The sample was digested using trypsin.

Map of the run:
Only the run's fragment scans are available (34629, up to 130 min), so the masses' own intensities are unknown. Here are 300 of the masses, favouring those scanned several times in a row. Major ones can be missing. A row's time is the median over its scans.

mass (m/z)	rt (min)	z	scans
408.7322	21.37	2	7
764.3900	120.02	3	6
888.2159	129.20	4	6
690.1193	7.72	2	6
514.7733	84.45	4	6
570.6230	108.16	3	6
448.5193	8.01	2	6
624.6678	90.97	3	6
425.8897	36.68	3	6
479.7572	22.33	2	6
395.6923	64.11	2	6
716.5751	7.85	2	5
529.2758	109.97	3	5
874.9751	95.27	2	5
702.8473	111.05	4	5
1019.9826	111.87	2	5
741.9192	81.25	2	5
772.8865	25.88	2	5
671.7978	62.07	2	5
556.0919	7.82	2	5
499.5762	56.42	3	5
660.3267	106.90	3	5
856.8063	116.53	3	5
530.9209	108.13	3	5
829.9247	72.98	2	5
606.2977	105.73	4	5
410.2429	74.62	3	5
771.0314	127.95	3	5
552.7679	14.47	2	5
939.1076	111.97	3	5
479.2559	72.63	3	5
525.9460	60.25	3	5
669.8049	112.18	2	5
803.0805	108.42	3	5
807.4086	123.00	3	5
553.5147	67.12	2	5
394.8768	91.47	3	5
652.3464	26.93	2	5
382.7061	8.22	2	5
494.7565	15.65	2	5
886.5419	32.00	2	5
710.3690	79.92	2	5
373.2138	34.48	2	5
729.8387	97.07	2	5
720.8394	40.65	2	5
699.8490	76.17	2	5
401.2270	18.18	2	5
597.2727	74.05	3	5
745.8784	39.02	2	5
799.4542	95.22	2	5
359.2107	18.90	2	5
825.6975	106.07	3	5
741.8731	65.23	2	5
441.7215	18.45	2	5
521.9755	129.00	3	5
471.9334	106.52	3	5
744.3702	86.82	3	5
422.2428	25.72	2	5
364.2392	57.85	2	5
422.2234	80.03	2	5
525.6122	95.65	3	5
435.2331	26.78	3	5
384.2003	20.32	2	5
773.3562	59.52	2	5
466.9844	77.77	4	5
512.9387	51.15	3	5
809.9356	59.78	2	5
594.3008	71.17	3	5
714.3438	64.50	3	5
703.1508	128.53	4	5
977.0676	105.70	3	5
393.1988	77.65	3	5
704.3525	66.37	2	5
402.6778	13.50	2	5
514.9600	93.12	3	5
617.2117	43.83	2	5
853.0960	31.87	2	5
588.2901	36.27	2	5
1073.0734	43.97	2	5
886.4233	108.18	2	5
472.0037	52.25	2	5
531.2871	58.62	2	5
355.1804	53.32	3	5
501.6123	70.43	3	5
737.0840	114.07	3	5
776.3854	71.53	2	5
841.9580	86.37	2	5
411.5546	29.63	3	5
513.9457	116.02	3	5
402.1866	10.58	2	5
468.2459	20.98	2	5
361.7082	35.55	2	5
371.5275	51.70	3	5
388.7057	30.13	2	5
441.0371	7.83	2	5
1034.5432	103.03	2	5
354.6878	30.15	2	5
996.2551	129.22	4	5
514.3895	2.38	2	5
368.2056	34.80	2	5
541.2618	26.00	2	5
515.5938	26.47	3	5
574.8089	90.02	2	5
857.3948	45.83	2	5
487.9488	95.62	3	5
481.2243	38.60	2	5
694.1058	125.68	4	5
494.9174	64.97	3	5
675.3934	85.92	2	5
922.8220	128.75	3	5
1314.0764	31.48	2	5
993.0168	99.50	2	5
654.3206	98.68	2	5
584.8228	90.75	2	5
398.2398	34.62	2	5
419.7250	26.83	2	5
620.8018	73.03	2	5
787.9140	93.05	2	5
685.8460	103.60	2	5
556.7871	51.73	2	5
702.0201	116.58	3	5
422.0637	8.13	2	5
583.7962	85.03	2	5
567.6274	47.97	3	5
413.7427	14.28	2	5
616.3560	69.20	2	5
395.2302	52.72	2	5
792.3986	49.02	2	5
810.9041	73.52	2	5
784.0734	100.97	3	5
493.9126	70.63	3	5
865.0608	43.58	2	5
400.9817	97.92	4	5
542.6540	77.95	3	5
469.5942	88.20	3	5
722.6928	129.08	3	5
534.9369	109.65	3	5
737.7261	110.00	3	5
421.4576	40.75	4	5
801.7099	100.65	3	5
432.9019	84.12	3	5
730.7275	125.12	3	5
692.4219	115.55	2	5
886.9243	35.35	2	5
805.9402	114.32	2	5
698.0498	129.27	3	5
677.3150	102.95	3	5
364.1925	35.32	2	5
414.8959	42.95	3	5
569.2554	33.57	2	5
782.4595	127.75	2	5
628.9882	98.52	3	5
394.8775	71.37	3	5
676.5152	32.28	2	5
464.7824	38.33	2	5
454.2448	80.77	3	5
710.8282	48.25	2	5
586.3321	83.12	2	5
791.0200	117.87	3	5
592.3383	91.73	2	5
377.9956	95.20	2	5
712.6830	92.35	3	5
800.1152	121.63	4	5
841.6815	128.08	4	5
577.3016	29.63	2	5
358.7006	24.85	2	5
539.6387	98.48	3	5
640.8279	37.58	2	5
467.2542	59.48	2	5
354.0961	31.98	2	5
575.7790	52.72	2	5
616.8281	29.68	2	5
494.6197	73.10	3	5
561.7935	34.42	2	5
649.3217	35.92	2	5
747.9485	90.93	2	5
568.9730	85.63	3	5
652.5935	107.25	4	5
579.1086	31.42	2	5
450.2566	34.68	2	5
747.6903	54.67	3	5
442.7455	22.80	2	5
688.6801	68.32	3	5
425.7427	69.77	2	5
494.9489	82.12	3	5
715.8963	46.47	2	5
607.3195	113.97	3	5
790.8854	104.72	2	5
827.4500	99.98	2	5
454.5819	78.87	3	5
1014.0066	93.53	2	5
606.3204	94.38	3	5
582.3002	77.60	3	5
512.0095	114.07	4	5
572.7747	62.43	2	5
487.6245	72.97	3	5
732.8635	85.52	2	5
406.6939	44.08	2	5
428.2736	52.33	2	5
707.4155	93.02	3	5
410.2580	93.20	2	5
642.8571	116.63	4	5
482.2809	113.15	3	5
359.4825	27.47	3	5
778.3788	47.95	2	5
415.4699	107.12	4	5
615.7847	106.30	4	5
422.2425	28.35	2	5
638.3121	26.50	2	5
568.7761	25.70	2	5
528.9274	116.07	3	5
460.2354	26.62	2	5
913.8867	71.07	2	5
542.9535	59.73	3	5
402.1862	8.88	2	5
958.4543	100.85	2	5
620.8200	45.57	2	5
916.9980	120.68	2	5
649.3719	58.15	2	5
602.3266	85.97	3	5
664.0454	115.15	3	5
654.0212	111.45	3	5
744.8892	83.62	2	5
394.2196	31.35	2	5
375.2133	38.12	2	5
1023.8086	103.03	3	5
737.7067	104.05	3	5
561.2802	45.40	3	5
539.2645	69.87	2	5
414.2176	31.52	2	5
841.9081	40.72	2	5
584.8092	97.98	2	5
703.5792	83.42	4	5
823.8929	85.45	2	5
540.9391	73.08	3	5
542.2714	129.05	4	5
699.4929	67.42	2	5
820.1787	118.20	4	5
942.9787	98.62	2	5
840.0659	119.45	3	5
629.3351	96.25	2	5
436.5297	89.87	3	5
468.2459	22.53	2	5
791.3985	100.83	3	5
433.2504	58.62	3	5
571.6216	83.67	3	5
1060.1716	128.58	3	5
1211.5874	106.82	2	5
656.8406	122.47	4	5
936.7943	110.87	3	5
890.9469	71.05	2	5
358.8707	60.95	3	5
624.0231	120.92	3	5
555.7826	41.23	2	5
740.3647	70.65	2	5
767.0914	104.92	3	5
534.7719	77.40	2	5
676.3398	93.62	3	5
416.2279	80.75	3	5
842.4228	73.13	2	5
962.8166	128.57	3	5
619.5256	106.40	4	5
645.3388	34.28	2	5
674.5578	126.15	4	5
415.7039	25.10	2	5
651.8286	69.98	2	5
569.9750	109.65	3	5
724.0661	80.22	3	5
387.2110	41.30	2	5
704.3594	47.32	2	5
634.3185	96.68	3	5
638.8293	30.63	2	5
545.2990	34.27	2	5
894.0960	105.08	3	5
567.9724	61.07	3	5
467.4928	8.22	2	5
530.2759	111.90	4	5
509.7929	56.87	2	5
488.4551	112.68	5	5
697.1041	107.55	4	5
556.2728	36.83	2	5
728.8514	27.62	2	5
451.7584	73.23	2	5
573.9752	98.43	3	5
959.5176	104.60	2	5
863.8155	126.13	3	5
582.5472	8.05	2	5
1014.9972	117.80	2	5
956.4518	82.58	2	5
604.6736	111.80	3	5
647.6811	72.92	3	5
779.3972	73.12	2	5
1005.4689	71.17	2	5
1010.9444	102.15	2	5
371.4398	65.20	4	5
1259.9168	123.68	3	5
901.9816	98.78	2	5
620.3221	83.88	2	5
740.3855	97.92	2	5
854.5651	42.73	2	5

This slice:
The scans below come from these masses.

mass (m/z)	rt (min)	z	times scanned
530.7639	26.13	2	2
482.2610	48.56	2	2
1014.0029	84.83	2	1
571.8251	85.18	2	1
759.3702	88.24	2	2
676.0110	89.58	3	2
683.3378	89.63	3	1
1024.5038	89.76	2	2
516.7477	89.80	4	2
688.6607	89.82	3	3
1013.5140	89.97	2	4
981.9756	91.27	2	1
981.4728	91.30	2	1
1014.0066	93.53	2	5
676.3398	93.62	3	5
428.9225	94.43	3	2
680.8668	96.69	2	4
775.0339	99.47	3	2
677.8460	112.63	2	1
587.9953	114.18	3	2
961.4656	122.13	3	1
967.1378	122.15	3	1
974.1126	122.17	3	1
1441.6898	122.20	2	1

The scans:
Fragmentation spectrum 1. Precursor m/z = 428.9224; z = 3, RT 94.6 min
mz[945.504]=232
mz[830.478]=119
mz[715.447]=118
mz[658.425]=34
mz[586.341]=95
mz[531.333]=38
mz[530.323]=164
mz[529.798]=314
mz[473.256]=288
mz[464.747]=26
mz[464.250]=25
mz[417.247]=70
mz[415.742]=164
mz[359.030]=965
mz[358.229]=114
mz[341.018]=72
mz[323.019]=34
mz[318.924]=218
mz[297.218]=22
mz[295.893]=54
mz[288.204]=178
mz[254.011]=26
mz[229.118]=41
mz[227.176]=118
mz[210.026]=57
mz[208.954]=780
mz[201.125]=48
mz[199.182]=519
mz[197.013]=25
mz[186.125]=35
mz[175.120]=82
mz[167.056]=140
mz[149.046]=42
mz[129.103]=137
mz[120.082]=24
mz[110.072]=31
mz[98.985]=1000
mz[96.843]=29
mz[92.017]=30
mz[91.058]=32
Sequences that fit: {"LLIDDGKLELR": "99%"}
Annotation:
a2: 199.18
y9²⁺: 529.80
y8²⁺: 473.26
y8: 945.50
y2: 288.20
y7²⁺: 415.74
y7: 830.48
b2: 227.18
y6: 715.45
y6²⁺: 358.23
y10²⁺: 586.34
y1: 175.12
y3: 417.25
internal ID-CO: 201.13
internal ID: 229.12
internal GK: 186.13
y5: 658.43
y8-NH3²⁺: 464.75
y8-H2O²⁺: 464.25

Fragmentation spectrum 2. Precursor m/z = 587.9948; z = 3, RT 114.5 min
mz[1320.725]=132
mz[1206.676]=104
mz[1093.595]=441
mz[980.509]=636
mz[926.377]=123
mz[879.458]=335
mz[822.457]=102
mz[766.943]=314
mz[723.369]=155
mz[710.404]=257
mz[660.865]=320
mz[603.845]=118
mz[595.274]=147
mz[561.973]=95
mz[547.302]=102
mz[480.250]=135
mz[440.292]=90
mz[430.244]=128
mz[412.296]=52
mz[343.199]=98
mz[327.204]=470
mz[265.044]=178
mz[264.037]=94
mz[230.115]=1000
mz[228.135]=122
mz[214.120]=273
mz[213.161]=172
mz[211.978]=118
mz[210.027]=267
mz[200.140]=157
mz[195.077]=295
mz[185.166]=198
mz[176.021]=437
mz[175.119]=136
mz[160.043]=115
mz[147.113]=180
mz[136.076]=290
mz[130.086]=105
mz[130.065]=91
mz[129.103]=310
Sequences that fit: {"TQIVNILTGVKDGFEK": "99%"}
Annotation:
b2: 230.12
y9: 980.51
internal IVN: 327.20
y10: 1093.60
y8: 879.46
y12²⁺: 660.87
y14²⁺: 766.94
y1-H2O: 129.10
internal VN: 214.12
y13²⁺: 710.40
internal IV-CO: 185.17
y1: 147.11
internal IV: 213.16
internal NI-CO: 200.14
y6: 723.37
y5: 595.27
y4: 480.25
y12: 1320.73
internal NI: 228.14
y11²⁺: 603.85
y1-NH3: 130.09
y11: 1206.68
y10²⁺: 547.30
y15-NH3²⁺: 822.46
b3: 343.20
internal IVNI: 440.29

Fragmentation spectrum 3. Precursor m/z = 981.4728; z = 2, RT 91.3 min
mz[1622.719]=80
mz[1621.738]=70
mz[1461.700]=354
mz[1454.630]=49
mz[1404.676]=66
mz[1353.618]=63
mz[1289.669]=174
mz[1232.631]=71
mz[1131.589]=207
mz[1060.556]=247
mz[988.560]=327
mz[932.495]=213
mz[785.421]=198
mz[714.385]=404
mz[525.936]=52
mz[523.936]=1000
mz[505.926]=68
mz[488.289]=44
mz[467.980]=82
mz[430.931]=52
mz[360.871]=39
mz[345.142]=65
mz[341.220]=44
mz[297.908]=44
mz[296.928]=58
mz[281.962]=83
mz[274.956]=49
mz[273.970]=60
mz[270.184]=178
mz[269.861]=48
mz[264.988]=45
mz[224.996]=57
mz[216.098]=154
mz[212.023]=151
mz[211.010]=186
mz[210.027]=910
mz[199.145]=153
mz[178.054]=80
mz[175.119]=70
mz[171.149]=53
Sequences that fit: {"VVAAC[Carbamidomethyl]GN[Deamidated]GTAGAFAPEALER": "99%"}
Annotation:
y6: 714.39
y15: 1461.70
y10: 1060.56
y8: 932.50
y11: 1131.59
y7: 785.42
b3: 270.18
y13: 1289.67
b2: 199.15
y12: 1232.63
y1: 175.12
y16: 1621.74
y14: 1404.68
internal N[Deamidated]GTA: 345.14
a2: 171.15
b4: 341.22
y4: 488.29

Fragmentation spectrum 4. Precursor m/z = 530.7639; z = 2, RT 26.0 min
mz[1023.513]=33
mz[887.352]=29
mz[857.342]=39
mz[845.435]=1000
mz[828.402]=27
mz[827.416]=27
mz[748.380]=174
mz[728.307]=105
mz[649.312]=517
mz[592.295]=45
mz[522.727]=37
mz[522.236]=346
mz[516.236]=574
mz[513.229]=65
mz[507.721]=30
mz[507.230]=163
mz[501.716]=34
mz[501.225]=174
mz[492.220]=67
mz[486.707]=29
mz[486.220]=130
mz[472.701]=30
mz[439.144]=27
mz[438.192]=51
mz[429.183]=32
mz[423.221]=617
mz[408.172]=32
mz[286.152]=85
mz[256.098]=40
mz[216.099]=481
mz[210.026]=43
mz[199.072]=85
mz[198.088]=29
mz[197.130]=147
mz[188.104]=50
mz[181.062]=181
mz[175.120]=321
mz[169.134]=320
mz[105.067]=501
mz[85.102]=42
Sequences that fit: {"SQPVGSC[Carbamidomethyl]VAR": "99%"}
Annotation:
y8: 845.44
y8²⁺: 423.22
y6: 649.31
b2: 216.10
y1: 175.12
internal PV-CO: 169.13
y7: 748.38
internal PV: 197.13
b2-NH3: 199.07
a2: 188.10
y5: 592.30
b2-H2O: 198.09
y8-NH3: 828.40
y8-H2O: 827.42

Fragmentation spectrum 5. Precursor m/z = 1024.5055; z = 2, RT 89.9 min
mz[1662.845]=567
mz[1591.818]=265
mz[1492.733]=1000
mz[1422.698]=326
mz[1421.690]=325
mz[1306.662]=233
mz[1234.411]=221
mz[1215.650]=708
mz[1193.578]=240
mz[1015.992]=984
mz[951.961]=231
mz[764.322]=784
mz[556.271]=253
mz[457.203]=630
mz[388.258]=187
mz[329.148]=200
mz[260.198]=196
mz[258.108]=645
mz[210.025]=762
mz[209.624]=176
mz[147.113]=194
Sequences that fit: {"GAEQAVADINAAGGINGEQIK with a sodium ion in place of a proton (+21.982 Da) (unlocalised)": "90%"}
Annotation:
y15: 1492.73
parent-NH3²⁺: 1015.99
b3: 258.11
b5: 457.20
y17: 1662.85
y14+i: 1422.70
y14: 1421.69
y16: 1591.82
b6: 556.27
y12: 1193.58
y13: 1306.66
y19-NH3²⁺: 951.96
internal AEQ: 329.15
y2: 260.20
y1: 147.11
y3: 388.26

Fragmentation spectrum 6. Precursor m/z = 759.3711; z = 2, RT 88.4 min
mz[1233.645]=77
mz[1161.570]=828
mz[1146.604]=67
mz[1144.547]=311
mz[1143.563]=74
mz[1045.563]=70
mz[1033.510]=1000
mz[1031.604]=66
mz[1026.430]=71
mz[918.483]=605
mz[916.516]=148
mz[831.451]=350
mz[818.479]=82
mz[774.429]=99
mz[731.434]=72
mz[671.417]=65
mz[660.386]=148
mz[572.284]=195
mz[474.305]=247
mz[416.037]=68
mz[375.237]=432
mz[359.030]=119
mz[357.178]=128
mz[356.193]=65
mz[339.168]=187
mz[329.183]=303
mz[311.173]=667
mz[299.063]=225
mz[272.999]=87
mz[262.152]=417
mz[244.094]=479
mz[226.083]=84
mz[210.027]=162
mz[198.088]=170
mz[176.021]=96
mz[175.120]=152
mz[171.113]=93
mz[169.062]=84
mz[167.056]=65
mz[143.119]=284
Sequences that fit: {"EGGIQDSGNWVISR": "99%"}
Annotation:
y9: 1033.51
y10: 1161.57
y8: 918.48
b3: 244.09
y3: 375.24
y2: 262.15
y7: 831.45
y10-NH3: 1144.55
a4: 329.18
internal GI-CO: 143.12
y4: 474.31
y10-H2O²⁺: 572.28
b4-H2O: 339.17
y1: 175.12
y5: 660.39
b4: 357.18
y6: 774.43
internal GI: 171.11
b3-H2O: 226.08
b2-H2O: 169.06
y10-H2O: 1143.56
b10-H2O: 1026.43
internal GGIQ: 356.19

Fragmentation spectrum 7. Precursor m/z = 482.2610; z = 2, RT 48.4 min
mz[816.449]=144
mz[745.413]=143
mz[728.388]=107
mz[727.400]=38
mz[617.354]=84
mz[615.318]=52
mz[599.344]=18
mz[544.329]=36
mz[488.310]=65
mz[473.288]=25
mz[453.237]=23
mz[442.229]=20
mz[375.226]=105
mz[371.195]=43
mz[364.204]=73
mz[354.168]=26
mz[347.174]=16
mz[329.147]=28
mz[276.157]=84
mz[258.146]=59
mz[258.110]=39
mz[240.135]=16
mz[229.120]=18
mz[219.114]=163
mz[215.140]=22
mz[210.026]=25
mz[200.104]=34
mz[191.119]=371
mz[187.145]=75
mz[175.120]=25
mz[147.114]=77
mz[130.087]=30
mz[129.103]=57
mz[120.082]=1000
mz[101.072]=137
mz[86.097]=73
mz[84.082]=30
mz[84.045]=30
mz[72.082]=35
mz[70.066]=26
Sequences that fit: {"FAQEIVEK": "99%"}
Annotation:
Imm-F: 120.08
a2: 191.12
b2: 219.11
y7: 816.45
y6: 745.41
Imm-Q: 101.07
y6-NH3: 728.39
y3: 375.23
y2: 276.16
y5: 617.35
y1: 147.11
y6-H2O²⁺: 364.20
Imm-L/I: 86.10
y4: 488.31
y2-H2O: 258.15
y1-H2O: 129.10
internal QEI: 371.20
internal QE: 258.11
y6-H2O: 727.40
Imm-V: 72.08
internal AQ: 200.10
Imm-E-H2O: 84.05
Imm-K-NH3: 84.08
y1-NH3: 130.09
internal AQE: 329.15
internal AQEI: 442.23
internal VE: 229.12
y5-H2O: 599.34
b3: 347.17

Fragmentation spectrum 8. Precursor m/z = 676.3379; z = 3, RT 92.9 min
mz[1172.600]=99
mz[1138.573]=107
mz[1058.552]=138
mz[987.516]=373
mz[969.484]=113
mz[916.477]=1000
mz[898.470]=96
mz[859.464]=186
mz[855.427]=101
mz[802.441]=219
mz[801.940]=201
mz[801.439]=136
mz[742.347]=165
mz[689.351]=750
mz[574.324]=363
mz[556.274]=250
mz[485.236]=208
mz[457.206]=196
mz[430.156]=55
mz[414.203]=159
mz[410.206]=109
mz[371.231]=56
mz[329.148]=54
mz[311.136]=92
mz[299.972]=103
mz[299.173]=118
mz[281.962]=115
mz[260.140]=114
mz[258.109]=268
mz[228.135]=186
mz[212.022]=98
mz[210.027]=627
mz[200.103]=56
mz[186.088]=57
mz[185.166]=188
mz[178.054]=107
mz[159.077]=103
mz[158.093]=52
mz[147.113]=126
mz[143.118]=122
Relative to scan 5, this peptide measures about 21.00 Da lighter. Shared peaks include scan 5's b3, b5, b6 and y1.
Sequences that fit: {"GAEQAVADINAAGGIN[Deamidated]GEQIK": "98%"}
Annotation:
y9: 916.48
y6: 689.35
y10: 987.52
y5: 574.32
b3: 258.11
b6: 556.27
y7: 802.44
b5: 457.21
internal IN: 228.14
y8: 859.46
b8: 742.35
internal ADIN: 414.20
y11: 1058.55
y1: 147.11
internal QAV: 299.17
b10: 969.48
b9: 855.43
y12: 1172.60
y9-H2O: 898.47
internal AEQ-H2O: 311.14
internal NA: 186.09
internal QA: 200.10
y3-NH3: 371.23
internal N[Deamidated]GEQ: 430.16
internal AEQ: 329.15
internal NA-CO: 158.09

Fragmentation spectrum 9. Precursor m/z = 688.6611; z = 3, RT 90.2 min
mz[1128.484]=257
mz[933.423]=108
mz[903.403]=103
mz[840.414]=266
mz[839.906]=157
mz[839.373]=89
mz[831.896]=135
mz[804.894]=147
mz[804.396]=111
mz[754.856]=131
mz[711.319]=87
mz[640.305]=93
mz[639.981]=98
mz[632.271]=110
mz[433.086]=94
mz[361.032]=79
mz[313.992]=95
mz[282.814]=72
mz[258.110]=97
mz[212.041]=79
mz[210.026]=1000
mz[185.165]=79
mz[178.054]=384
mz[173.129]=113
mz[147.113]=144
Sequences that fit: {"GAEQAVADINAAGGINGEQIK with a calcium ion in place of two protons (+37.947 Da) (unlocalised)": "40%"}
Annotation:
y17²⁺+i: 840.41
y17²⁺: 839.91
y16²⁺+i: 804.89
y1: 147.11
y15²⁺: 754.86
y16²⁺: 804.40
b3: 258.11

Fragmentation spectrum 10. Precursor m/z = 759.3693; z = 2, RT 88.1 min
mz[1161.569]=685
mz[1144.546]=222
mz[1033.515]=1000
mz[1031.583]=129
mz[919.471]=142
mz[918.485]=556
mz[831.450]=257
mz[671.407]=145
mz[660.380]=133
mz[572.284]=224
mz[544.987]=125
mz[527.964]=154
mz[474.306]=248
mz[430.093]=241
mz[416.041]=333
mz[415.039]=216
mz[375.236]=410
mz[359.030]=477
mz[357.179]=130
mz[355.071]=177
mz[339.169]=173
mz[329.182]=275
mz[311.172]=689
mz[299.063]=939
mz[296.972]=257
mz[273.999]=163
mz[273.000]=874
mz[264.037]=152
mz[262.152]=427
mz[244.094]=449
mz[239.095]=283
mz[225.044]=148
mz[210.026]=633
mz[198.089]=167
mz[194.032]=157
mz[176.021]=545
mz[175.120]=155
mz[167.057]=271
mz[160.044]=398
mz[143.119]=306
Same precursor as scan 6 and at about the same time. Shared peaks include scan 6's y2, y3, y4, y5, y7, y8, y9 and y10.
Sequences that fit: {"EGGIQDSGNWVISR": "99%"}
Annotation:
y9: 1033.52
y10: 1161.57
y8: 918.49
b3: 244.09
y2: 262.15
y3: 375.24
a4: 329.18
y7: 831.45
y4: 474.31
y10-H2O²⁺: 572.28
y10-NH3: 1144.55
b4-H2O: 339.17
y1: 175.12
y5: 660.38
b4: 357.18

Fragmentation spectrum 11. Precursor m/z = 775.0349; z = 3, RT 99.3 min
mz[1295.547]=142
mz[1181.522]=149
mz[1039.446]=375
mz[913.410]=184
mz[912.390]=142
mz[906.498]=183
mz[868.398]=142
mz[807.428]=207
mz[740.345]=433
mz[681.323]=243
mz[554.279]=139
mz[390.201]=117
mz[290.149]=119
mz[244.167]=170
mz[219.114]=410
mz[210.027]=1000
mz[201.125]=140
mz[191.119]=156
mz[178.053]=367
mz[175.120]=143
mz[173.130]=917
Sequences that fit: {"SLYSDKLVTFEDDQGAYDQK picked at isotope +1": "90%"}
Annotation:
a2: 173.13
y9: 1039.45
y6: 681.32
b7: 807.43
b8: 906.50
b2: 201.13
y3: 390.20

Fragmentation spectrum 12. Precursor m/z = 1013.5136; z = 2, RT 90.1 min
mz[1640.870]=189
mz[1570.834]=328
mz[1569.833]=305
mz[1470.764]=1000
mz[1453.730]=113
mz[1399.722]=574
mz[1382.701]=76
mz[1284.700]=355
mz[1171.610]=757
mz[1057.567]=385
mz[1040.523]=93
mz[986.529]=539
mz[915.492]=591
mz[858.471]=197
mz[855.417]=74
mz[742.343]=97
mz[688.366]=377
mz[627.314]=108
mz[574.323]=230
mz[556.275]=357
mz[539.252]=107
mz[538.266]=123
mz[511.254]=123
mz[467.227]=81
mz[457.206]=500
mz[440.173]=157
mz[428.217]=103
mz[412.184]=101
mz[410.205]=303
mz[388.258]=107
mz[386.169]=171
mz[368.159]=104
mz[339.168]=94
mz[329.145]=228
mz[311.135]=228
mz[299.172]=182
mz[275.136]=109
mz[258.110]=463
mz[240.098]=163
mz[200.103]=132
Compared with scan 8, this peptide measures about 0.98 Da lighter. Shared peaks include scan 8's b3, b5, b6, b8, b9 and y5. Shifted by that mass: scan 8's y6 to 688.37, y8 to 858.47, y9 to 915.49, y10 to 986.53, y11 to 1057.57.
Sequences that fit: {"GAEQAVADINAAGGINGEQIK": "99%"}
Annotation:
y15: 1470.76
y12: 1171.61
y9: 915.49
y14: 1399.72
y10: 986.53
b5: 457.21
b3: 258.11
y11: 1057.57
y6: 688.37
b6: 556.28
y13: 1284.70
y16+i: 1570.83
y16: 1569.83
y5: 574.32
internal AEQ-H2O: 311.14
internal AEQ: 329.15
y8: 858.47
y17: 1640.87
internal QAV: 299.17
b4: 386.17
b3-H2O: 240.10
internal QA: 200.10
b6-H2O: 538.27
y15-NH3: 1453.73
b7: 627.31
b6-NH3: 539.25
y3: 388.26
b4-H2O: 368.16
internal EQAV: 428.22
b8: 742.34
y14-NH3: 1382.70
b9: 855.42

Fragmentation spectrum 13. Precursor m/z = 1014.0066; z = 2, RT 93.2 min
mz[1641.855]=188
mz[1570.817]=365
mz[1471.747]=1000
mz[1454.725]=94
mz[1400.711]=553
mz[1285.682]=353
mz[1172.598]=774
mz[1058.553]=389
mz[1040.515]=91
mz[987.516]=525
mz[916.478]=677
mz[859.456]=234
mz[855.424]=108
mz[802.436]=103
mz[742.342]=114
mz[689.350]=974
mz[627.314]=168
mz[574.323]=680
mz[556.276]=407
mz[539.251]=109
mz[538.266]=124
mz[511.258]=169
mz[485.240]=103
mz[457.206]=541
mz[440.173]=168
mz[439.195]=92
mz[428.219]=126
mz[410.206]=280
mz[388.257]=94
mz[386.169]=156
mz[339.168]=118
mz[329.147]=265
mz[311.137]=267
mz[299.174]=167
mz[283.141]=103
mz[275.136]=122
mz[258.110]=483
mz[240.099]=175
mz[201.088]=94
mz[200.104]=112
Same neutral mass as scan 8, at another charge and at about the same time. Shared peaks include that scan's y5, y6, y7, y8, y9, y10, y11 and y12.
Sequences that fit: {"GAEQAVADINAAGGIN[Deamidated]GEQIK": "99%"}
Annotation:
y15: 1471.75
y6: 689.35
y12: 1172.60
y5: 574.32
y9: 916.48
y14: 1400.71
b5: 457.21
y10: 987.52
b3: 258.11
b6: 556.28
y11: 1058.55
y16: 1570.82
y13: 1285.68
internal AEQ-H2O: 311.14
internal AEQ: 329.15
y8: 859.46
y17: 1641.86
b3-H2O: 240.10
b7: 627.31
internal QAV: 299.17
b4: 386.17
internal EQAV: 428.22
b6-H2O: 538.27
b8: 742.34
internal QA: 200.10
b6-NH3: 539.25
b9: 855.42
y7: 802.44
y3: 388.26
internal AE: 201.09
y15-NH3: 1454.73
b5-H2O: 439.20
b11: 1040.52

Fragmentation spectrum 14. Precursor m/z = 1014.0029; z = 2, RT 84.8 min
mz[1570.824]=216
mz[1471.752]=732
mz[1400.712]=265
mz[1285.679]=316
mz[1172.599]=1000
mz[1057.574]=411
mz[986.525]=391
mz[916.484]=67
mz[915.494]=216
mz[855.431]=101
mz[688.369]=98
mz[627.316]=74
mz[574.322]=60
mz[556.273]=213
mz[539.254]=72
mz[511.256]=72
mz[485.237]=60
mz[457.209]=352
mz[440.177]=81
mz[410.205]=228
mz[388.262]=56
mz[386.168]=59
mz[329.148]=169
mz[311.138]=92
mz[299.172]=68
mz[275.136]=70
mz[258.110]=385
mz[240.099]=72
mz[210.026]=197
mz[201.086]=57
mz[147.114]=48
The same neutral mass as scan 8, in a different charge state, but 8 min earlier. A modification may sit on another residue here, which would move the fragments between the two sites. Shared peaks include that scan's b3, b5, b6, b9, y1, y5 and y12.
Sequences that fit: {"GAEQAVADIN[Deamidated]AAGGINGEQIK": "99%"}
Annotation:
y12: 1172.60
y15: 1471.75
y11: 1057.57
y10: 986.53
b3: 258.11
b5: 457.21
y13: 1285.68
y14: 1400.71
y9: 915.49
y16: 1570.82
b6: 556.27
internal AEQ: 329.15
b9: 855.43
y6: 688.37
internal AEQ-H2O: 311.14
b5-NH3: 440.18
b7: 627.32
b6-NH3: 539.25
b3-H2O: 240.10
internal QAV: 299.17
y5: 574.32
b4: 386.17
y3: 388.26
y1: 147.11

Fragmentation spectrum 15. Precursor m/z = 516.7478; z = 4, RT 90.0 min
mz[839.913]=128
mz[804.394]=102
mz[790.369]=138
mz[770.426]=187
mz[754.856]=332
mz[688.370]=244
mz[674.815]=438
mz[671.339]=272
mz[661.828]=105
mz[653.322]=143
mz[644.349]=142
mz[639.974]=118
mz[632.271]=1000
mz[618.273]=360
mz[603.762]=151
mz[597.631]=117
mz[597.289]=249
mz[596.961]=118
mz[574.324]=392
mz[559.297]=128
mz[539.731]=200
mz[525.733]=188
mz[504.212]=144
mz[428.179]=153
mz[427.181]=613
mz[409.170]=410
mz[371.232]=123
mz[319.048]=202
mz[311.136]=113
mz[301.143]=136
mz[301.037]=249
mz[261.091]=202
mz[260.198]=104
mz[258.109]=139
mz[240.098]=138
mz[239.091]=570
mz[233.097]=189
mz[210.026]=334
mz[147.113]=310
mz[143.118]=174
Sequences that fit: {"GAEQAVADINAAGGINGEQIK with a calcium ion in place of two protons (+37.947 Da) (unlocalised)": "40%"}
Annotation:
y5: 574.32
y15²⁺: 754.86
y1: 147.11
y6-NH3: 671.34
y6: 688.37
b3: 258.11
b3-H2O: 240.10
y17²⁺: 839.91
y3-NH3: 371.23
y2: 260.20
y16²⁺: 804.39

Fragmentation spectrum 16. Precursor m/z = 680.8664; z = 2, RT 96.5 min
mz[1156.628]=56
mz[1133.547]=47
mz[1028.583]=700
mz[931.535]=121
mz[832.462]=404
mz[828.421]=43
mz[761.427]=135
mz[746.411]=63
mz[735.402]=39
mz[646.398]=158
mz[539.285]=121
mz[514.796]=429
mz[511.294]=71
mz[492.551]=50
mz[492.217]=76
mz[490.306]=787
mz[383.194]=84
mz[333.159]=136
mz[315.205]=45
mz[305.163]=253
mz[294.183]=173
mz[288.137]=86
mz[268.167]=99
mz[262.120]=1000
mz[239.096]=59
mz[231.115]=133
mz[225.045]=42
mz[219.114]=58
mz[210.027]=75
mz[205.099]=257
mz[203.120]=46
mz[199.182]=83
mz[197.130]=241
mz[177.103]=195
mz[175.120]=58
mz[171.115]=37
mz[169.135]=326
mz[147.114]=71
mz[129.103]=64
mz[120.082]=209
Sequences that fit: {"GFGAPVADGVPVFK": "99%"}
Annotation:
b3: 262.12
y4: 490.31
y10: 1028.58
y10²⁺: 514.80
y8: 832.46
internal PV-CO: 169.14
b2: 205.10
a4: 305.16
internal PV: 197.13
Imm-F: 120.08
a2: 177.10
y2: 294.18
y6: 646.40
b4: 333.16
y7: 761.43
internal PVADGV: 539.29
y9: 931.54
internal APV: 268.17
internal PVAD: 383.19
y1: 147.11
y1-H2O: 129.10
internal VA: 171.12

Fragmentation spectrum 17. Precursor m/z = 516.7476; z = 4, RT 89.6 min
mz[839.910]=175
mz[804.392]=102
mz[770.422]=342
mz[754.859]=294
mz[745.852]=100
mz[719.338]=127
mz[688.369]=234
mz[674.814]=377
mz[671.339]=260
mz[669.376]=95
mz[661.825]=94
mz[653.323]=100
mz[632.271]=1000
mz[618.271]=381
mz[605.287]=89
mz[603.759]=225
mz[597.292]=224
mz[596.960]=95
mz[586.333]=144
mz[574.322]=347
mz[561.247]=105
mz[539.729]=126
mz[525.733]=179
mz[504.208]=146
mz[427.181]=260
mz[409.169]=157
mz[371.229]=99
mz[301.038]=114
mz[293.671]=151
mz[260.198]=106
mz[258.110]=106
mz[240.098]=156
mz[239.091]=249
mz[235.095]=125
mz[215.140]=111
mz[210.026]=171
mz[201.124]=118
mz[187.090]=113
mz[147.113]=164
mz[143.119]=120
Sequences that fit: no confident match

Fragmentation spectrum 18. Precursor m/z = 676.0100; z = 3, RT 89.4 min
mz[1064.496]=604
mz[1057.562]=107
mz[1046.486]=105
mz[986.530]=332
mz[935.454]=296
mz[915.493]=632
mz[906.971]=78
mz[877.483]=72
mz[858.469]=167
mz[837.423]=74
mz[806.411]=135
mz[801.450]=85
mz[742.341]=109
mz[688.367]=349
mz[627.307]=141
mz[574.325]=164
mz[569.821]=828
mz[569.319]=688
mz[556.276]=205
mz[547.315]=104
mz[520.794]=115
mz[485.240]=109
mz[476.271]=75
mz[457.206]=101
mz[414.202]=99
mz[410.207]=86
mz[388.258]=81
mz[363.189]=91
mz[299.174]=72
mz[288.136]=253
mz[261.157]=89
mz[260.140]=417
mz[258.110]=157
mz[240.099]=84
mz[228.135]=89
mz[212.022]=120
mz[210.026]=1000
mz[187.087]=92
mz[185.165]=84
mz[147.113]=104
Same neutral mass as scan 12, in a different charge state. The peaks in common include that scan's b8, y3, y5, y6, y8, y9, y10 and y11.
Sequences that fit: {"GAEQAVADINAAGGINGEQIK": "99%"}
Annotation:
y9: 915.49
y6: 688.37
y10: 986.53
b6: 556.28
y8: 858.47
y5: 574.33
b3: 258.11
b7: 627.31
b8: 742.34
y11: 1057.56
y1: 147.11
b5: 457.21
internal ADIN: 414.20
internal GGI: 228.14
y7: 801.45
b3-H2O: 240.10
y3: 388.26
b9-H2O: 837.42
internal QAV: 299.17
Probably mixed in: TWEEMQALTDK, charge 2, m/z 676.31; its peaks: b2 288.14, y3 363.19, y4 476.27, y5 547.32, y7 806.41, y8 935.45, y9 1064.50

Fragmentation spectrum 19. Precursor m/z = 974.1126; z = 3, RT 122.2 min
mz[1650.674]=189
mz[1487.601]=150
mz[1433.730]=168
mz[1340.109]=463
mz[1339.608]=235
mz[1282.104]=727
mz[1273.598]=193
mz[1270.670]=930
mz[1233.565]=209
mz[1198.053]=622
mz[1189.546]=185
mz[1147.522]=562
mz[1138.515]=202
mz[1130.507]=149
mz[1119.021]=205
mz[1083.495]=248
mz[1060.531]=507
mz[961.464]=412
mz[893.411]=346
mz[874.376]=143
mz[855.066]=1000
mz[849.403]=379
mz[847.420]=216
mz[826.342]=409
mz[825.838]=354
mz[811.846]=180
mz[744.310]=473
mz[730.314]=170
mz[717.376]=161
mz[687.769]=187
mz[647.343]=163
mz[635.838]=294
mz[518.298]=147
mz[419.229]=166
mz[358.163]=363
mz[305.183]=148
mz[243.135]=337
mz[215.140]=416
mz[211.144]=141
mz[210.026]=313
Sequences that fit: {"LEDPATGAEYASMLYPIVNAEEVNTGK, carrying a calcium ion in place of two protons (+37.947 Da) at an undetermined site": "90%"}
Annotation:
y24³⁺: 855.07
y12: 1270.67
y24²⁺: 1282.10
y22²⁺: 1198.05
y21²⁺: 1147.52
y10: 1060.53
y25²⁺+i: 1340.11
a2: 215.14
y9: 961.46
b3: 358.16
y25³⁺: 893.41
b2: 243.14
y12²⁺: 635.84
y19²⁺: 1083.50
y25²⁺: 1339.61
y8: 847.42
y23²⁺: 1233.57
y20²⁺: 1119.02
y21-H2O²⁺: 1138.52
b15: 1650.67
y22-NH3²⁺: 1189.55
y13: 1433.73
y4: 419.23
y6: 647.34
y13²⁺: 717.38
b14: 1487.60
y3: 305.18
y5: 518.30
internal PI: 211.14

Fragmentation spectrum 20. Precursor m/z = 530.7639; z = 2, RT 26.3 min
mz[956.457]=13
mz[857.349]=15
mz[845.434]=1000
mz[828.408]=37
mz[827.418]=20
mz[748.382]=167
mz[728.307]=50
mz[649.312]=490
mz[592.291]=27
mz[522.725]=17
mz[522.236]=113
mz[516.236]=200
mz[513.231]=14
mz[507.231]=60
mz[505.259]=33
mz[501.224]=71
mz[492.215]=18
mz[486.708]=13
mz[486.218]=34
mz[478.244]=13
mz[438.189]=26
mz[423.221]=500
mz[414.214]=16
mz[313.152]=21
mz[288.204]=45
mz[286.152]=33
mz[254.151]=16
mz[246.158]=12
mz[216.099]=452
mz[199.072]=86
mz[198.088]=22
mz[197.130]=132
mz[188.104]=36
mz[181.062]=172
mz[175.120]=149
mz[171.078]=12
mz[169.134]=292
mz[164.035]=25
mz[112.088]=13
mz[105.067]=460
Same precursor as scan 4 and at about the same time. The peaks in common include that scan's b2, y1, y5, y6, y7, y8 and y8²⁺.
Sequences that fit: {"SQPVGSC[Carbamidomethyl]VAR": "99%"}
Annotation:
y8: 845.43
y8²⁺: 423.22
y6: 649.31
b2: 216.10
internal PV-CO: 169.13
y7: 748.38
y1: 175.12
internal PV: 197.13
b2-NH3: 199.07
y8-NH3: 828.41
a2: 188.10
y4: 505.26
y5: 592.29
b2-H2O: 198.09
b3: 313.15
y8-H2O: 827.42
y8-H2O²⁺: 414.21
internal PVG: 254.15
Imm-R-NH3: 112.09
y9-H2O²⁺: 478.24
y2: 246.16

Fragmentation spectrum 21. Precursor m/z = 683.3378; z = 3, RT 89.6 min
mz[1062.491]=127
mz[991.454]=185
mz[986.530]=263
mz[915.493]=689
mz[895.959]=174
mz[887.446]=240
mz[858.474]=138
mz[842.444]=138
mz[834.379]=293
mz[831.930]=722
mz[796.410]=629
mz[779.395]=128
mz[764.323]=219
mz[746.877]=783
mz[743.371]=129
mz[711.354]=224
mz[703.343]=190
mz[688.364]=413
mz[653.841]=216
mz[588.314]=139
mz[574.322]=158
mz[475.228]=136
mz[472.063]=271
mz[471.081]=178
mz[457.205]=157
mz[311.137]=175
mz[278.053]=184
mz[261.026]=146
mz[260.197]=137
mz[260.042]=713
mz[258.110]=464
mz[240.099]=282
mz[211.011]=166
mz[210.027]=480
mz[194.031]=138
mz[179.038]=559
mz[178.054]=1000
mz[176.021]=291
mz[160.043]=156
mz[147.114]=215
The same neutral mass as scan 5, in a different charge state and at about the same time. A modification may sit on another residue here, which would move the fragments between the two sites. Recurring here: that scan's b3, b5, y1 and y2.
Sequences that fit: {"GAEQAVADINAAGGINGEQIK + a sodium ion in place of a proton (+21.982 Da) (site open)": "90%"}
Annotation:
y15²⁺: 746.88
y17²⁺: 831.93
y9: 915.49
y16²⁺: 796.41
b3: 258.11
y6: 688.36
b3-H2O: 240.10
y10: 986.53
y18-NH3²⁺: 887.45
y14²⁺: 711.35
b8: 764.32
y1: 147.11
b10: 991.45
y18²⁺: 895.96
y5: 574.32
b5: 457.21
y8: 858.47
y2: 260.20
b11: 1062.49

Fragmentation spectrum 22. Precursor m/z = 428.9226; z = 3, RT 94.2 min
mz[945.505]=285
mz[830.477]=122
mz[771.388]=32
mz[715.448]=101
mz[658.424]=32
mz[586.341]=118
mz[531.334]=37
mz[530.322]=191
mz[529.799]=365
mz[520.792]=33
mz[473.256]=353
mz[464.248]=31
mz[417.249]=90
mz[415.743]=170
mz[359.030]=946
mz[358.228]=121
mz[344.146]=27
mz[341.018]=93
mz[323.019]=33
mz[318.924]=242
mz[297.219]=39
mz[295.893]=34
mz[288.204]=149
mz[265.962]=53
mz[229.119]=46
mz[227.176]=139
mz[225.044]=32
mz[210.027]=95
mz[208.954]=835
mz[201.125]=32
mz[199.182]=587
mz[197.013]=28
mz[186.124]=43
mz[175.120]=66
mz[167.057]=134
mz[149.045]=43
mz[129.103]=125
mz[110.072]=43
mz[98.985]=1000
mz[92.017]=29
The same precursor as scan 1 and at about the same time. Recurring here: scan 1's y6, y6²⁺, y7, y7²⁺, y8, y8²⁺, y9²⁺ and y10²⁺.
Sequences that fit: {"LLIDDGKLELR": "99%"}
Annotation:
a2: 199.18
y9²⁺: 529.80
y8²⁺: 473.26
y8: 945.51
y7²⁺: 415.74
y2: 288.20
b2: 227.18
y7: 830.48
y6²⁺: 358.23
y10²⁺: 586.34
y6: 715.45
y3: 417.25
y1: 175.12
internal ID: 229.12
internal GK: 186.12
y9-H2O²⁺: 520.79
internal ID-CO: 201.13
y5: 658.42
y8-H2O²⁺: 464.25
internal IDD: 344.15

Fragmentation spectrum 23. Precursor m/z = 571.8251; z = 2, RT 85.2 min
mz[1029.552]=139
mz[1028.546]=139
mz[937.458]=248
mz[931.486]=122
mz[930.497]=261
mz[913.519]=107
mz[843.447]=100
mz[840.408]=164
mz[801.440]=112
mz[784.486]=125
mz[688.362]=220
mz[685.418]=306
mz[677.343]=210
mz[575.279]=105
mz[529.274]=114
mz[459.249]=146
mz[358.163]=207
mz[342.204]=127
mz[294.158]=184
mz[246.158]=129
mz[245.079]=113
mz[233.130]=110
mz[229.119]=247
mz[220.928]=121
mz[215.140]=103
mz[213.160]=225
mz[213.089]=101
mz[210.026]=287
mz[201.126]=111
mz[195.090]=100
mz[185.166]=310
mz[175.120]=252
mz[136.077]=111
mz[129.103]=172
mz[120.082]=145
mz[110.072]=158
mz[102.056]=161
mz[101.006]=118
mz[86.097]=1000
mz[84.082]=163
Sequences that fit: {"IVEILVDDAR": "99%"}
Annotation:
Imm-L/I: 86.10
a2: 185.17
y8: 930.50
y1: 175.12
b2: 213.16
y6: 688.36
Imm-E: 102.06
y9: 1029.55
y2: 246.16
b3: 342.20
y7: 801.44
y5: 575.28

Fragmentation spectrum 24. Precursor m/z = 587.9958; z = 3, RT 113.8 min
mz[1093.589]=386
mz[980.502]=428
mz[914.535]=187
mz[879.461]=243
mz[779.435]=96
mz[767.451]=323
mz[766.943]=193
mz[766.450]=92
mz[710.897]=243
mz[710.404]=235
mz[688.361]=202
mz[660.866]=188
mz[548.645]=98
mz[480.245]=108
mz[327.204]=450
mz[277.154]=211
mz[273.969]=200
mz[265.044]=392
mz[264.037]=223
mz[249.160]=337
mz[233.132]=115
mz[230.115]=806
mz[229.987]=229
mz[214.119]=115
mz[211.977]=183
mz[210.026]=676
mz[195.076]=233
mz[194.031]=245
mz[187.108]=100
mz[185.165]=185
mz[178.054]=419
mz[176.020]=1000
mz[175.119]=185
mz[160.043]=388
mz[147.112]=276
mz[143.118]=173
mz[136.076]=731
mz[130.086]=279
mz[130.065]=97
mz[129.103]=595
Same precursor as scan 2. The peaks in common include that scan's y1, y4, y8, y9, y10, y12²⁺, y13²⁺ and y14²⁺.
Sequences that fit: {"TQIVNILTGVKDGFEK": "99%"}
Annotation:
b2: 230.12
y1-H2O: 129.10
internal IVN: 327.20
y9: 980.50
y10: 1093.59
y14²⁺+i: 767.45
y1-NH3: 130.09
y1: 147.11
y8: 879.46
y13²⁺: 710.40
y14²⁺: 766.94
y12²⁺: 660.87
y4: 480.25

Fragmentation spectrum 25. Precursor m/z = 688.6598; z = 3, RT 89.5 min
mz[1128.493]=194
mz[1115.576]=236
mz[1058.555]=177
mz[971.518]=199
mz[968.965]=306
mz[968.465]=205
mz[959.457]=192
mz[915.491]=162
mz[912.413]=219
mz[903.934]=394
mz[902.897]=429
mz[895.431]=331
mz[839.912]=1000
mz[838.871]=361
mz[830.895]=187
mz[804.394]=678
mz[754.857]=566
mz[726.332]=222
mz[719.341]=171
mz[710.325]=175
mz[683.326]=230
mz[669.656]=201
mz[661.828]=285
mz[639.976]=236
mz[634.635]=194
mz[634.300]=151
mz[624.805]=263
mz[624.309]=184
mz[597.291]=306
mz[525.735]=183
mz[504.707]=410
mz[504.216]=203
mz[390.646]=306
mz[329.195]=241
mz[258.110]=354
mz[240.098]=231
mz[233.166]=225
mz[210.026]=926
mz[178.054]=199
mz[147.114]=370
Sequences that fit: {"GAEQAVADINAAGGINGEQIK with a calcium ion in place of two protons (+37.947 Da); the site is not settled": "40%"}
Annotation:
y17²⁺: 839.91
y16²⁺: 804.39
y15²⁺: 754.86
y18²⁺: 903.93
y1: 147.11
b3: 258.11
y18-NH3²⁺: 895.43
y19²⁺+i: 968.97
b3-H2O: 240.10
y19²⁺: 968.47
y20³⁺: 669.66
y19-H2O²⁺: 959.46
y14²⁺: 719.34
y9: 915.49

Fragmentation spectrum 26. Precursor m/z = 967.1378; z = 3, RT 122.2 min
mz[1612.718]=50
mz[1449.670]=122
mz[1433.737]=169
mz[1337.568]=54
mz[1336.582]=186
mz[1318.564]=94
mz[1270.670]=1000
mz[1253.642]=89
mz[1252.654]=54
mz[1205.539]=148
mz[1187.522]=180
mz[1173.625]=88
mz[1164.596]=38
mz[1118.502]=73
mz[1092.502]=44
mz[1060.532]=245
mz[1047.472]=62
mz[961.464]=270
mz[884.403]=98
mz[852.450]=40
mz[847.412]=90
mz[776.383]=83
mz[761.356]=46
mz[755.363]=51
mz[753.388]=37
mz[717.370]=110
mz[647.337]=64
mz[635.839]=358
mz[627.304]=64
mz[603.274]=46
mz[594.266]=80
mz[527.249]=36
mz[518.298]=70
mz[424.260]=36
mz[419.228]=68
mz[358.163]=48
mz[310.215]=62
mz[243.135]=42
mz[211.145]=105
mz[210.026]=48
Sequences that fit: {"LEDPATGAEYASM[Oxidation]LYPIVNAEEVNTGK picked at isotope +1": "90%"}
Annotation:
y12: 1270.67
y12²⁺: 635.84
y9: 961.46
y10: 1060.53
b12-H2O: 1187.52
y13: 1433.74
b12: 1205.54
y13²⁺: 717.37
internal PI: 211.15
b9: 884.40
y8: 847.41
y12-NH3: 1253.64
y11: 1173.63
y7: 776.38
b11: 1118.50
y5: 518.30
y4: 419.23
b6: 627.30
y6: 647.34
b10: 1047.47
internal PIV: 310.22
y12-H2O: 1252.65
b8: 755.36
b3: 358.16
b2: 243.14
internal PIVN: 424.26
internal PATGAE: 527.25

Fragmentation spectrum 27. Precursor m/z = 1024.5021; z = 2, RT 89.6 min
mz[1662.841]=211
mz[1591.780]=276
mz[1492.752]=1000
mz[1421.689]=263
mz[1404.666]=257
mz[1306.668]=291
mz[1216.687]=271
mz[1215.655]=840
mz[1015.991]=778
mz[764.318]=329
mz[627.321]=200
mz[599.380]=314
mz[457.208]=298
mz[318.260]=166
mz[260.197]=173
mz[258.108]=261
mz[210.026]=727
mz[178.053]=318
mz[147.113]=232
Sequences that fit: {"GAEQAVADINAAGGINGEQIK + a sodium ion in place of a proton (+21.982 Da) (site open)": "40%"}
Annotation:
y15: 1492.75
parent-NH3²⁺: 1015.99
b5: 457.21
y13: 1306.67
y16: 1591.78
y14: 1421.69
b3: 258.11
y14-NH3: 1404.67
y1: 147.11
y17: 1662.84
b7: 627.32
y2: 260.20

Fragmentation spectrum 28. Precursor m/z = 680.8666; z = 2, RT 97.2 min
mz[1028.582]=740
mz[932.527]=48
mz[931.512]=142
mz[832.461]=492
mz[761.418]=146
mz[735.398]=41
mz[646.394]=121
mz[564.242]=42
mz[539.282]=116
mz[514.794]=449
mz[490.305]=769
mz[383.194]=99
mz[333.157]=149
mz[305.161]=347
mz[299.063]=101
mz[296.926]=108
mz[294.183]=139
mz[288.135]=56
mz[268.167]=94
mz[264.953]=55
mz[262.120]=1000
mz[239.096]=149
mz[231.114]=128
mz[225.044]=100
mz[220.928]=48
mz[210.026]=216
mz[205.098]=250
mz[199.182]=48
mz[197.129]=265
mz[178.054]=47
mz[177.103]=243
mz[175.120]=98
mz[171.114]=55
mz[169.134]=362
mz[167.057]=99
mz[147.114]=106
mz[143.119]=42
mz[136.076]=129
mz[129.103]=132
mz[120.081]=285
The same precursor as scan 16. The peaks in common include that scan's y1, y2, y4, y6, y7, y8, y10 and y10²⁺.
Sequences that fit: {"GFGAPVADGVPVFK": "99%"}
Annotation:
b3: 262.12
y4: 490.31
y10: 1028.58
y8: 832.46
y10²⁺: 514.79
internal PV-CO: 169.13
a4: 305.16
Imm-F: 120.08
internal PV: 197.13
b2: 205.10
a2: 177.10
b4: 333.16
y7: 761.42
y2: 294.18
y1-H2O: 129.10
y6: 646.39
internal PVADGV: 539.28
y1: 147.11
internal PVAD: 383.19
internal APV: 268.17
internal VA: 171.11
internal VA-CO: 143.12

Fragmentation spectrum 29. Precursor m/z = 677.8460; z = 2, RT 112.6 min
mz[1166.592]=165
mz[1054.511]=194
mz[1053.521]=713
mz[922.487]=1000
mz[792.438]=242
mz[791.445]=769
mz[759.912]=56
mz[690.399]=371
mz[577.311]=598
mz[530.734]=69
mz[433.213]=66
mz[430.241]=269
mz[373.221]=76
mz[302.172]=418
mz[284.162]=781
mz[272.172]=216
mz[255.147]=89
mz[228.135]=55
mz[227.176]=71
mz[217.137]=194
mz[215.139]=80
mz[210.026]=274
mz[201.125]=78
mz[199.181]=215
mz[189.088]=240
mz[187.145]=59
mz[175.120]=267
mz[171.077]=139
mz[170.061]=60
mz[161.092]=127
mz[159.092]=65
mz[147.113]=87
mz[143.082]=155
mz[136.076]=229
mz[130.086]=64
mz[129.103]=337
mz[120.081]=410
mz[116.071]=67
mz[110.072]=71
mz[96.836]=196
Sequences that fit: {"STLMMTIFGTPR": "99%"}
Annotation:
y8: 922.49
b3-H2O: 284.16
y7: 791.45
y9: 1053.52
y5: 577.31
b3: 302.17
Imm-F: 120.08
y6: 690.40
y4: 430.24
y1: 175.12
b2: 189.09
y2: 272.17
b2-H2O: 171.08
a2: 161.09
y2-NH3: 255.15
internal TL: 215.14
y3: 373.22
b4: 433.21
internal TL-CO: 187.15

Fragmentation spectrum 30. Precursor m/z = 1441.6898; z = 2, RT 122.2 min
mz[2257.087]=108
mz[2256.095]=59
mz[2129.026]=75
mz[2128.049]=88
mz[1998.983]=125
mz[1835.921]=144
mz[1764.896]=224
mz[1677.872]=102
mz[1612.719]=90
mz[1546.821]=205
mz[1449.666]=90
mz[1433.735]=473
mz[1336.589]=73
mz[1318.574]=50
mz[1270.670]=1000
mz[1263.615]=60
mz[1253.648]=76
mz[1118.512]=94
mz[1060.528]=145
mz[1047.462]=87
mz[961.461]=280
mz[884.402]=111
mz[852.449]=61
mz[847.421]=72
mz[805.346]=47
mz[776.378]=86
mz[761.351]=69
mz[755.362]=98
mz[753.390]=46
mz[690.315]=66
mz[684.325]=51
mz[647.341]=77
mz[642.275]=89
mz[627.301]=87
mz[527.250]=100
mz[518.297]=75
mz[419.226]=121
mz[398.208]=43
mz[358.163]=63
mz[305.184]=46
Relative to scan 19, the neutral mass is about 37.95 Da lighter. Shared peaks include scan 19's y4, y5, y6, y8, y9, y10, y12 and y13. Shifted by that mass: scan 19's b14 to 1449.67, b15 to 1612.72.
Sequences that fit: {"LEDPATGAEYASMLYPIVNAEEVNTGK": "99%"}
Annotation:
y12: 1270.67
y13: 1433.74
y9: 961.46
y16: 1764.90
y14: 1546.82
y10: 1060.53
y17: 1835.92
y18: 1998.98
y4: 419.23
b9: 884.40
y21+i: 2257.09
y15: 1677.87
internal PATGAE: 527.25
b8: 755.36
b11: 1118.51
b15: 1612.72
b14: 1449.67
y19: 2128.05
b6: 627.30
b10: 1047.46
y7: 776.38
y6: 647.34
y12-NH3: 1253.65
y5: 518.30
b13: 1336.59
y8: 847.42
b3: 358.16
y21: 2256.10
b7: 684.33
b13-H2O: 1318.57
y3: 305.18
internal PATGA: 398.21

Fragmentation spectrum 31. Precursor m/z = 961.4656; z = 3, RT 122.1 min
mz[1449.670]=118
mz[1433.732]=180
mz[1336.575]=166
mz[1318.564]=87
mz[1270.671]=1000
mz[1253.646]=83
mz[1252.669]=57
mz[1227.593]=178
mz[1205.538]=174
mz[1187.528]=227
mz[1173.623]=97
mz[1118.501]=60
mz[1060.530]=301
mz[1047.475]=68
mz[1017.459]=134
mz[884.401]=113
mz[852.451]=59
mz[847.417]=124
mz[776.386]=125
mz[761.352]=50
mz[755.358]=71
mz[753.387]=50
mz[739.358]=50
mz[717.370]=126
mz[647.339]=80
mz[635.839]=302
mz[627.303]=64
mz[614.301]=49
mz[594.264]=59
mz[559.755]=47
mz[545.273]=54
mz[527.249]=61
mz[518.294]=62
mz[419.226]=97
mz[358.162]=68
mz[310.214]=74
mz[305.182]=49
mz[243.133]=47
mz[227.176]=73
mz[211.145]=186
Same neutral mass as scan 30, in a different charge state and at about the same time. Recurring here: that scan's y4, y5, y6, y7, y8, y10, y12 and y13.
Sequences that fit: {"LEDPATGAEYASMLYPIVNAEEVNTGK": "99%"}
Annotation:
y12: 1270.67
y12²⁺: 635.84
y10: 1060.53
b12-H2O: 1187.53
internal PI: 211.15
y13: 1433.73
b12: 1205.54
b13: 1336.58
y13²⁺: 717.37
y7: 776.39
y8: 847.42
b14: 1449.67
b9: 884.40
y11: 1173.62
y4: 419.23
b13-H2O: 1318.56
y12-NH3: 1253.65
y6: 647.34
internal PIV: 310.21
b8: 755.36
b3: 358.16
b10: 1047.48
b6: 627.30
y5: 518.29
internal PATGAE: 527.25
b11: 1118.50
y12-H2O: 1252.67
y3: 305.18
b2: 243.13

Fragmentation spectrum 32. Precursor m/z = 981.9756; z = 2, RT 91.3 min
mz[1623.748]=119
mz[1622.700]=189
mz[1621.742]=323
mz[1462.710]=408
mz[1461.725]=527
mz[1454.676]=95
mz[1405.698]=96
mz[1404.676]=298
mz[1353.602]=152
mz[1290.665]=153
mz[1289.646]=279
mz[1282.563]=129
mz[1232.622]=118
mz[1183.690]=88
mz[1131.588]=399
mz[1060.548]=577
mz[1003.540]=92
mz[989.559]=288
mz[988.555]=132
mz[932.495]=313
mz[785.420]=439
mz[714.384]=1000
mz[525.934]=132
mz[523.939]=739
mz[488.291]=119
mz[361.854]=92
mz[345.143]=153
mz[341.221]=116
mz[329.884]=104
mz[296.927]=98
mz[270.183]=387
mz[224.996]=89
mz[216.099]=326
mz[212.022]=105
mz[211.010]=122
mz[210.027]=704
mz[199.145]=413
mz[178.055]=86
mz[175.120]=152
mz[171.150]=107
Sequences that fit: {"VVAAC[Carbamidomethyl]GN[Deamidated]GTAGAFAPEALER picked at isotope +1": "90%"}
Annotation:
y6: 714.38
y10: 1060.55
y15: 1461.73
y7: 785.42
b2: 199.15
y11: 1131.59
b3: 270.18
y16: 1621.74
y8: 932.50
y14: 1404.68
y13: 1289.65
internal N[Deamidated]GTA: 345.14
y1: 175.12
y4: 488.29
y12: 1232.62
b4: 341.22
a2: 171.15
y9: 1003.54

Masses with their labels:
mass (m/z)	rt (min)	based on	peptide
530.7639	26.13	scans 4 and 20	SQPVGSC[Carbamidomethyl]VAR
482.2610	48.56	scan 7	FAQEIVEK
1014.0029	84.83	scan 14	GAEQAVADIN[Deamidated]AAGGINGEQIK
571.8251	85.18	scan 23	IVEILVDDAR
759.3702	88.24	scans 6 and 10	EGGIQDSGNWVISR
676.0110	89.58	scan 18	GAEQAVADINAAGGINGEQIK
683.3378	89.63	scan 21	GAEQAVADINAAGGINGEQIK and a sodium ion in place of a proton (+21.982 Da), position not fixed by the fragments
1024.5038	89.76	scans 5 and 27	GAEQAVADINAAGGINGEQIK with a sodium ion in place of a proton (+21.982 Da); the site is not settled
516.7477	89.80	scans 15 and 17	GAEQAVADINAAGGINGEQIK plus a calcium ion in place of two protons (+37.947 Da), site not determined (only a guess)
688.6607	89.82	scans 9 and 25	GAEQAVADINAAGGINGEQIK with a calcium ion in place of two protons (+37.947 Da) (unlocalised) (only a guess)
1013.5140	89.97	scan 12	GAEQAVADINAAGGINGEQIK
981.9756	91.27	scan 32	VVAAC[Carbamidomethyl]GN[Deamidated]GTAGAFAPEALER picked at isotope +1
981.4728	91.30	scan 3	VVAAC[Carbamidomethyl]GN[Deamidated]GTAGAFAPEALER
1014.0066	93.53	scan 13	GAEQAVADINAAGGIN[Deamidated]GEQIK
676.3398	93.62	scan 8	GAEQAVADINAAGGIN[Deamidated]GEQIK
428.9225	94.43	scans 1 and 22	LLIDDGKLELR
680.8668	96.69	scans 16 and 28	GFGAPVADGVPVFK
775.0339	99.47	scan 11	SLYSDKLVTFEDDQGAYDQK picked at isotope +1
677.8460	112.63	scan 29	STLMMTIFGTPR
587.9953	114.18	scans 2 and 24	TQIVNILTGVKDGFEK
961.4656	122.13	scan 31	LEDPATGAEYASMLYPIVNAEEVNTGK
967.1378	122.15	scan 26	LEDPATGAEYASM[Oxidation]LYPIVNAEEVNTGK picked at isotope +1
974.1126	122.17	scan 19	LEDPATGAEYASMLYPIVNAEEVNTGK + a calcium ion in place of two protons (+37.947 Da) (site open)
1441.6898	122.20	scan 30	LEDPATGAEYASMLYPIVNAEEVNTGK